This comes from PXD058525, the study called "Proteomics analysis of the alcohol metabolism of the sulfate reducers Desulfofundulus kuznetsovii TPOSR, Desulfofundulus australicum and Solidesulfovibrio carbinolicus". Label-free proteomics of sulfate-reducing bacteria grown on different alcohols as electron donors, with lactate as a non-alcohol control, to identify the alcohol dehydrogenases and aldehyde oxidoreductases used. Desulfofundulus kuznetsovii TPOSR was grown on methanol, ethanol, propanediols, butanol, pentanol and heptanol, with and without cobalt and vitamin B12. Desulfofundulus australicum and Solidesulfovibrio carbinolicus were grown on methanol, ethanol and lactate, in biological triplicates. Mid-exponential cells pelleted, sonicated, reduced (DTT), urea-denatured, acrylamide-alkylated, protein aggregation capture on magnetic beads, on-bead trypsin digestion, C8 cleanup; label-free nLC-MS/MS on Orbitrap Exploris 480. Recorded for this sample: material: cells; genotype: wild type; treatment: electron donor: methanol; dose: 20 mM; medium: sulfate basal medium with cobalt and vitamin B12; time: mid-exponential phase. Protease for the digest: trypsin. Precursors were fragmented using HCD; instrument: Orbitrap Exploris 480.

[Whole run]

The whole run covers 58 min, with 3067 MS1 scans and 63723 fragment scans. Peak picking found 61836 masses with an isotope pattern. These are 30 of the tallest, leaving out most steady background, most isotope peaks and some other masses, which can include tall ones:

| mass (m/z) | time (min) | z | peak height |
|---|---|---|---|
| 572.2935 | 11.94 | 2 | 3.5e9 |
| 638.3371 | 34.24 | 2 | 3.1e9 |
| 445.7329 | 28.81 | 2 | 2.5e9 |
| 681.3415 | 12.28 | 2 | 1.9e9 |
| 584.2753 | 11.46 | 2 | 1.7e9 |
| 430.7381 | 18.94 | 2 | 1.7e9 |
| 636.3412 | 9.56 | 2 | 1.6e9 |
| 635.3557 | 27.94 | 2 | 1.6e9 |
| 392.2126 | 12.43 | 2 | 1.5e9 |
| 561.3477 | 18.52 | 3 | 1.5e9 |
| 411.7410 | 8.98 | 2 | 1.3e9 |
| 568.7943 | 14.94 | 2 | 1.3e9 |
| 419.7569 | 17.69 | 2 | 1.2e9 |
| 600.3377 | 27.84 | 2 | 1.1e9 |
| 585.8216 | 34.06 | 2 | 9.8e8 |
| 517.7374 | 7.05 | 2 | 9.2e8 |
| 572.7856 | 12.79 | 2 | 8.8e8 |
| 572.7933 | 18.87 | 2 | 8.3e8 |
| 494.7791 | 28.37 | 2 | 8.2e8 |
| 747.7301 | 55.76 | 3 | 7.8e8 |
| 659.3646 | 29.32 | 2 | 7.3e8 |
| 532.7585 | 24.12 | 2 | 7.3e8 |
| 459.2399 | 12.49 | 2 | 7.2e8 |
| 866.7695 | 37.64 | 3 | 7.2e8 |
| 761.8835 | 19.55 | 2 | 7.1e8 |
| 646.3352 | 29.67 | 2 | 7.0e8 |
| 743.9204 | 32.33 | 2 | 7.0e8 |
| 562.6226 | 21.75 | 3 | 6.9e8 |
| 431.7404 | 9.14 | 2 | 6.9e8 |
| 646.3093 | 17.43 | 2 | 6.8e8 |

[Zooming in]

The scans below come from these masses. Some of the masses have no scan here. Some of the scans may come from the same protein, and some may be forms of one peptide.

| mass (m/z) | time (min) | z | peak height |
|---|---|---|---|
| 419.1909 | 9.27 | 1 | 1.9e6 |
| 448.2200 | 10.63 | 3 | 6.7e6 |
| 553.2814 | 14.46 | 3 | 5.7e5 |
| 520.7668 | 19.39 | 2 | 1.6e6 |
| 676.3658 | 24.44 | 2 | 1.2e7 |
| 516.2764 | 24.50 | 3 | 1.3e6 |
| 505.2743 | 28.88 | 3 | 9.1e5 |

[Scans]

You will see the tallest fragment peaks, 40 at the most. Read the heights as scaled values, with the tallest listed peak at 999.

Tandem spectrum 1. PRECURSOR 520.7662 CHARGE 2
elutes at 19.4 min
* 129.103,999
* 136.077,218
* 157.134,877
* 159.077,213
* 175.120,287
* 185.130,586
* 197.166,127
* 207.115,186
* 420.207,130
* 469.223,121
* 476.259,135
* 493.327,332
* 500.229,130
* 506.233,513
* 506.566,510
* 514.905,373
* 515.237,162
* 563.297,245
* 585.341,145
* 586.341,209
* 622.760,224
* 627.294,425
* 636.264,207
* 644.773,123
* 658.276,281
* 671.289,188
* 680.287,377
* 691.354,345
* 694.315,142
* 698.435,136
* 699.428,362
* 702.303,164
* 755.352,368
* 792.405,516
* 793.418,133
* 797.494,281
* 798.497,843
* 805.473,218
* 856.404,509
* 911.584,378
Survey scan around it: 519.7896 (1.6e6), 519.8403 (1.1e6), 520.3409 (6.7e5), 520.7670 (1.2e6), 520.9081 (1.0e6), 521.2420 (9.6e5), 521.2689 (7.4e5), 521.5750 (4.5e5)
Candidates, best first:
#1 ALTGASAFM(ox)R - very strong
Fragment assignments:
* 129.103,999 [unassigned]
* 136.077,218 [unassigned]
* 157.134,877 [a2]
* 159.077,213 [unassigned]
* 175.120,287 [y1]
* 185.130,586 [b2]
* 197.166,127 [unassigned]
* 207.115,186 [unassigned]
* 420.207,130 [unassigned]
* 469.223,121 [y3]
* 476.259,135 [unassigned]
* 493.327,332 [unassigned]
* 500.229,130 [unassigned]
* 506.233,513 [unassigned]
* 506.566,510 [unassigned]
* 514.905,373 [unassigned]
* 515.237,162 [unassigned]
* 563.297,245 [y5-CH4SO]
* 585.341,145 [unassigned]
* 586.341,209 [unassigned]
* 622.760,224 [unassigned]
* 627.294,425 [y5]
* 636.264,207 [unassigned]
* 644.773,123 [unassigned]
* 658.276,281 [unassigned]
* 671.289,188 [unassigned]
* 680.287,377 [unassigned]
* 691.354,345 [y7-CH4SO]
* 694.315,142 [unassigned]
* 698.435,136 [unassigned]
* 699.428,362 [unassigned]
* 702.303,164 [unassigned]
* 755.352,368 [y7]
* 792.405,516 [y8-CH4SO]
* 793.418,133 [unassigned]
* 797.494,281 [unassigned]
* 798.497,843 [unassigned]
* 805.473,218 [unassigned]
* 856.404,509 [y8]
* 911.584,378 [unassigned]

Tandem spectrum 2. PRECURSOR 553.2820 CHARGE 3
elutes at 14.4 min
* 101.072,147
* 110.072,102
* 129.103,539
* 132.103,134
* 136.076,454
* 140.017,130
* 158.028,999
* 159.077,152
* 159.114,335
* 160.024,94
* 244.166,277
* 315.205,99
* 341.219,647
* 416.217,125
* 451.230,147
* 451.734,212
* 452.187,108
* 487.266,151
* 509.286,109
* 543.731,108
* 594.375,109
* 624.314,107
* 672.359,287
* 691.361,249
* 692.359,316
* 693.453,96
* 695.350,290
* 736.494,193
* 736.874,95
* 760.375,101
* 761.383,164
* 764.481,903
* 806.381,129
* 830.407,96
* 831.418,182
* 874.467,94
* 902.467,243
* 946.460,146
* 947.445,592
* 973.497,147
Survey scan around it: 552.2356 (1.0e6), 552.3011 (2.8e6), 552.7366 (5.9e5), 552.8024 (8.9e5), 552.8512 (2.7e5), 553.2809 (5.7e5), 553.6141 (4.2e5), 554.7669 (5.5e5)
Candidates, best first:
#1 SVKIEDYQAN(deam)GHAPK - strong
Fragment assignments:
* 101.072,147 [imm(Q)]
* 110.072,102 [imm(H)]
* 129.103,539 [y1-H2O]
* 132.103,134 [unassigned]
* 136.076,454 [imm(Y)]
* 140.017,130 [unassigned]
* 158.028,999 [unassigned]
* 159.077,152 [unassigned]
* 159.114,335 [a2]
* 160.024,94 [unassigned]
* 244.166,277 [y2]
* 315.205,99 [b3]
* 341.219,647 [unassigned]
* 416.217,125 [unassigned]
* 451.230,147 [unassigned]
* 451.734,212 [unassigned]
* 452.187,108 [unassigned]
* 487.266,151 [unassigned]
* 509.286,109 [y5]
* 543.731,108 [unassigned]
* 594.375,109 [unassigned]
* 624.314,107 [y6]
* 672.359,287 [b6]
* 691.361,249 [unassigned]
* 692.359,316 [unassigned]
* 693.453,96 [unassigned]
* 695.350,290 [y7]
* 736.494,193 [unassigned]
* 736.874,95 [unassigned]
* 760.375,101 [unassigned]
* 761.383,164 [unassigned]
* 764.481,903 [unassigned]
* 806.381,129 [y8-NH3]
* 830.407,96 [unassigned]
* 831.418,182 [unassigned]
* 874.467,94 [unassigned]
* 902.467,243 [unassigned]
* 946.460,146 [b8-NH3]
* 947.445,592 [unassigned]
* 973.497,147 [unassigned]

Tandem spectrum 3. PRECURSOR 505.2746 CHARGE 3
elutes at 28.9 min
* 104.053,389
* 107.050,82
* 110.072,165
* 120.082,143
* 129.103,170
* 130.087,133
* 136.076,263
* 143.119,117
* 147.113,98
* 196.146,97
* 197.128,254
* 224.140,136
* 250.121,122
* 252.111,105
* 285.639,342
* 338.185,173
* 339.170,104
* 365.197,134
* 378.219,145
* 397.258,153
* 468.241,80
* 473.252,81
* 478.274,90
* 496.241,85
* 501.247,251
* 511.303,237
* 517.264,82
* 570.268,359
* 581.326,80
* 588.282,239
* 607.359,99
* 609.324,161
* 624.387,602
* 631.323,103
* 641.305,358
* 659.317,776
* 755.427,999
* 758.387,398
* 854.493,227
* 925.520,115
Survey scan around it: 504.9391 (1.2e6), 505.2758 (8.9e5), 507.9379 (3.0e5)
Candidates, best first:
#1 (pyro)-QLNYSAVMLNHLK - strong
Fragment assignments:
* 104.053,389 [imm(M)]
* 107.050,82 [unassigned]
* 110.072,165 [imm(H)]
* 120.082,143 [unassigned]
* 129.103,170 [y1-H2O]
* 130.087,133 [y1-NH3]
* 136.076,263 [imm(Y)]
* 143.119,117 [unassigned]
* 147.113,98 [y1]
* 196.146,97 [unassigned]
* 197.128,254 [a2]
* 224.140,136 [unassigned]
* 250.121,122 [unassigned]
* 252.111,105 [NH internal]
* 285.639,342 [unassigned]
* 338.185,173 [unassigned]
* 339.170,104 [b3]
* 365.197,134 [LNH internal]
* 378.219,145 [y6 2+]
* 397.258,153 [y3]
* 468.241,80 [unassigned]
* 473.252,81 [unassigned]
* 478.274,90 [unassigned]
* 496.241,85 [unassigned]
* 501.247,251 [unassigned]
* 511.303,237 [y4]
* 517.264,82 [unassigned]
* 570.268,359 [unassigned]
* 581.326,80 [unassigned]
* 588.282,239 [unassigned]
* 607.359,99 [y5-NH3]
* 609.324,161 [unassigned]
* 624.387,602 [y5]
* 631.323,103 [unassigned]
* 641.305,358 [unassigned]
* 659.317,776 [unassigned]
* 755.427,999 [y6]
* 758.387,398 [unassigned]
* 854.493,227 [y7]
* 925.520,115 [y8]

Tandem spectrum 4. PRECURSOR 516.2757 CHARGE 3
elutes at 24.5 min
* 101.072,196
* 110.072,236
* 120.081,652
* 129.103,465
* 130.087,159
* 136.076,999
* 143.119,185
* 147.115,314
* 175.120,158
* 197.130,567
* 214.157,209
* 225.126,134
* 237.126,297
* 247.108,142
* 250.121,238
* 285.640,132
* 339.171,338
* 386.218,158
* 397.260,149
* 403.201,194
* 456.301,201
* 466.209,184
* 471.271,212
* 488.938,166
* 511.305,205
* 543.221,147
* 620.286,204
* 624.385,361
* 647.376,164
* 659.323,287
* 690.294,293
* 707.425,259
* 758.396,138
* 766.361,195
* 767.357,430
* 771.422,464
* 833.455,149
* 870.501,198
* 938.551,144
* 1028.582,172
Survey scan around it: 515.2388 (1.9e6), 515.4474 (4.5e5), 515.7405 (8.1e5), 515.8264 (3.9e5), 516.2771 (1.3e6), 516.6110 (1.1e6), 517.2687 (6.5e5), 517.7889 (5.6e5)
Relative to scan 3, the neutral mass is about 33.00 Da heavier. Recurring here: that scan's y1, y3, y4 and y5.
Candidates, best first:
#1 QLNYSAVM(ox)LNHLK - very strong
Fragment assignments:
* 101.072,196 [a1]
* 110.072,236 [imm(H)]
* 120.081,652 [unassigned]
* 129.103,465 [y1-H2O]
* 130.087,159 [y1-NH3]
* 136.076,999 [imm(Y)]
* 143.119,185 [unassigned]
* 147.115,314 [y1]
* 175.120,158 [unassigned]
* 197.130,567 [unassigned]
* 214.157,209 [a2]
* 225.126,134 [b2-NH3]
* 237.126,297 [unassigned]
* 247.108,142 [unassigned]
* 250.121,238 [unassigned]
* 285.640,132 [unassigned]
* 339.171,338 [b3-NH3]
* 386.218,158 [y6 2+]
* 397.260,149 [y3]
* 403.201,194 [unassigned]
* 456.301,201 [unassigned]
* 466.209,184 [unassigned]
* 471.271,212 [y8 2+]
* 488.938,166 [unassigned]
* 511.305,205 [y4]
* 543.221,147 [unassigned]
* 620.286,204 [unassigned]
* 624.385,361 [y5]
* 647.376,164 [unassigned]
* 659.323,287 [b6-H2O]
* 690.294,293 [unassigned]
* 707.425,259 [y6-CH4SO]
* 758.396,138 [b7-H2O]
* 766.361,195 [unassigned]
* 767.357,430 [unassigned]
* 771.422,464 [y6]
* 833.455,149 [unassigned]
* 870.501,198 [y7]
* 938.551,144 [unassigned]
* 1028.582,172 [unassigned]

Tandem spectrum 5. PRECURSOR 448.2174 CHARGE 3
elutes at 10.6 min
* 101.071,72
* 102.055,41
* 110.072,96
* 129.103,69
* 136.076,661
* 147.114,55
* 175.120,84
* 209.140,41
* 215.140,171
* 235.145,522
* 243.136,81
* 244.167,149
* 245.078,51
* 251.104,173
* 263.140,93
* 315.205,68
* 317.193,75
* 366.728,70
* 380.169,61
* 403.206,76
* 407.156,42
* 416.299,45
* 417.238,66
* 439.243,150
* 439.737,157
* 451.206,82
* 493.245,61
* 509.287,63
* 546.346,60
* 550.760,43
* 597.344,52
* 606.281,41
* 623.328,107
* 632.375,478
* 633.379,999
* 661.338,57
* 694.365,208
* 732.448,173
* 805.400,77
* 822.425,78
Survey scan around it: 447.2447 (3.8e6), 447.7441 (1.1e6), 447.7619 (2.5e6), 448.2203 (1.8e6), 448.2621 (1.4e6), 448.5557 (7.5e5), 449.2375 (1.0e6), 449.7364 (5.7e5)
Candidates, best first:
#1 IEDYQANGHAPK - strong
Fragment assignments:
* 101.071,72 [imm(Q)]
* 102.055,41 [imm(E)]
* 110.072,96 [imm(H)]
* 129.103,69 [y1-H2O]
* 136.076,661 [imm(Y)]
* 147.114,55 [y1]
* 175.120,84 [unassigned]
* 209.140,41 [unassigned]
* 215.140,171 [a2]
* 235.145,522 [unassigned]
* 243.136,81 [b2]
* 244.167,149 [y2]
* 245.078,51 [unassigned]
* 251.104,173 [unassigned]
* 263.140,93 [unassigned]
* 315.205,68 [y3]
* 317.193,75 [unassigned]
* 366.728,70 [unassigned]
* 380.169,61 [ANGH internal]
* 403.206,76 [y8-NH3 2+]
* 407.156,42 [DYQ internal]
* 416.299,45 [unassigned]
* 417.238,66 [unassigned]
* 439.243,150 [unassigned]
* 439.737,157 [unassigned]
* 451.206,82 [unassigned]
* 493.245,61 [y9 2+]
* 509.287,63 [y5]
* 546.346,60 [unassigned]
* 550.760,43 [y10 2+]
* 597.344,52 [unassigned]
* 606.281,41 [y11-H2O 2+]
* 623.328,107 [y6]
* 632.375,478 [unassigned]
* 633.379,999 [unassigned]
* 661.338,57 [unassigned]
* 694.365,208 [y7]
* 732.448,173 [unassigned]
* 805.400,77 [y8-NH3]
* 822.425,78 [y8]

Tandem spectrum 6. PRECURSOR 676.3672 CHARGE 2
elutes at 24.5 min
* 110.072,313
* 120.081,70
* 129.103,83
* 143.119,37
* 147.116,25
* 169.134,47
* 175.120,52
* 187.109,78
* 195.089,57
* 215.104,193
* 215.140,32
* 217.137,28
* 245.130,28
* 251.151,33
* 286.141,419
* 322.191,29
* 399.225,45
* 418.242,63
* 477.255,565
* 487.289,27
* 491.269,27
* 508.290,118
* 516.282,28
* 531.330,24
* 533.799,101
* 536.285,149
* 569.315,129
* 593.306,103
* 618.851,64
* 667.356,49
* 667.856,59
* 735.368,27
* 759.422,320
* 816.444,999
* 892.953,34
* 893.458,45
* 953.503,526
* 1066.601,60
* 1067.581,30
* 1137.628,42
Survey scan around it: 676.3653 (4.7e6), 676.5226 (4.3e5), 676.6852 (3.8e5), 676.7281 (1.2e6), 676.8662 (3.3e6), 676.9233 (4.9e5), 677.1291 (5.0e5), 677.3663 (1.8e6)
Candidates, best first:
#1 DVALHGPMIGVSR - very strong
Fragment assignments:
* 110.072,313 [imm(H)]
* 120.081,70 [unassigned]
* 129.103,83 [unassigned]
* 143.119,37 [unassigned]
* 147.116,25 [unassigned]
* 169.134,47 [unassigned]
* 175.120,52 [y1]
* 187.109,78 [a2]
* 195.089,57 [HG internal]
* 215.104,193 [b2]
* 215.140,32 [unassigned]
* 217.137,28 [unassigned]
* 245.130,28 [unassigned]
* 251.151,33 [LH internal]
* 286.141,419 [b3]
* 322.191,29 [ALH internal]
* 399.225,45 [b4]
* 418.242,63 [y4]
* 477.255,565 [y9 2+]
* 487.289,27 [unassigned]
* 491.269,27 [unassigned]
* 508.290,118 [a5]
* 516.282,28 [unassigned]
* 531.330,24 [y5]
* 533.799,101 [y10 2+]
* 536.285,149 [b5]
* 569.315,129 [y11 2+]
* 593.306,103 [b6]
* 618.851,64 [y12 2+]
* 667.356,49 [precursor-H2O 2+]
* 667.856,59 [precursor-NH3 2+]
* 735.368,27 [unassigned]
* 759.422,320 [y7]
* 816.444,999 [y8]
* 892.953,34 [unassigned]
* 893.458,45 [unassigned]
* 953.503,526 [y9]
* 1066.601,60 [unassigned]
* 1067.581,30 [unassigned]
* 1137.628,42 [y11]

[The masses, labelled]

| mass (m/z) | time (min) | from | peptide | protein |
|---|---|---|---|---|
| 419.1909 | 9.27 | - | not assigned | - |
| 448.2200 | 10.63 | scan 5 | IEDYQANGHAPK | 3-octaprenyl-4-hydroxybenzoate carboxy-lyase (A0A4P6HHQ7) |
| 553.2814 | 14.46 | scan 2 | SVKIEDYQAN(deam)GHAPK | 3-octaprenyl-4-hydroxybenzoate carboxy-lyase (A0A4P6HHQ7) |
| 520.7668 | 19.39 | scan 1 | ALTGASAFM(ox)R | 3-octaprenyl-4-hydroxybenzoate carboxy-lyase (A0A4P6HHQ7) |
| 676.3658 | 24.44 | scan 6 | DVALHGPMIGVSR | 3-octaprenyl-4-hydroxybenzoate carboxy-lyase (A0A4P6HHQ7) |
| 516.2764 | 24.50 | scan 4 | QLNYSAVM(ox)LNHLK | 3-octaprenyl-4-hydroxybenzoate carboxy-lyase (A0A4P6HHQ7) |
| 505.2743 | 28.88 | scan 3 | (pyro)-QLNYSAVMLNHLK | 3-octaprenyl-4-hydroxybenzoate carboxy-lyase (A0A4P6HHQ7) |

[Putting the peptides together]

- Scans 1, 2, 3, 4, 5 and 6: 5 peptides of 3-octaprenyl-4-hydroxybenzoate carboxy-lyase (C3Y92_05150, A0A4P6HHQ7, Solidesulfovibrio carbinolicus). These scans cover residues 348-360, 370-382, 400-409 and 443-457 of its 587 residues.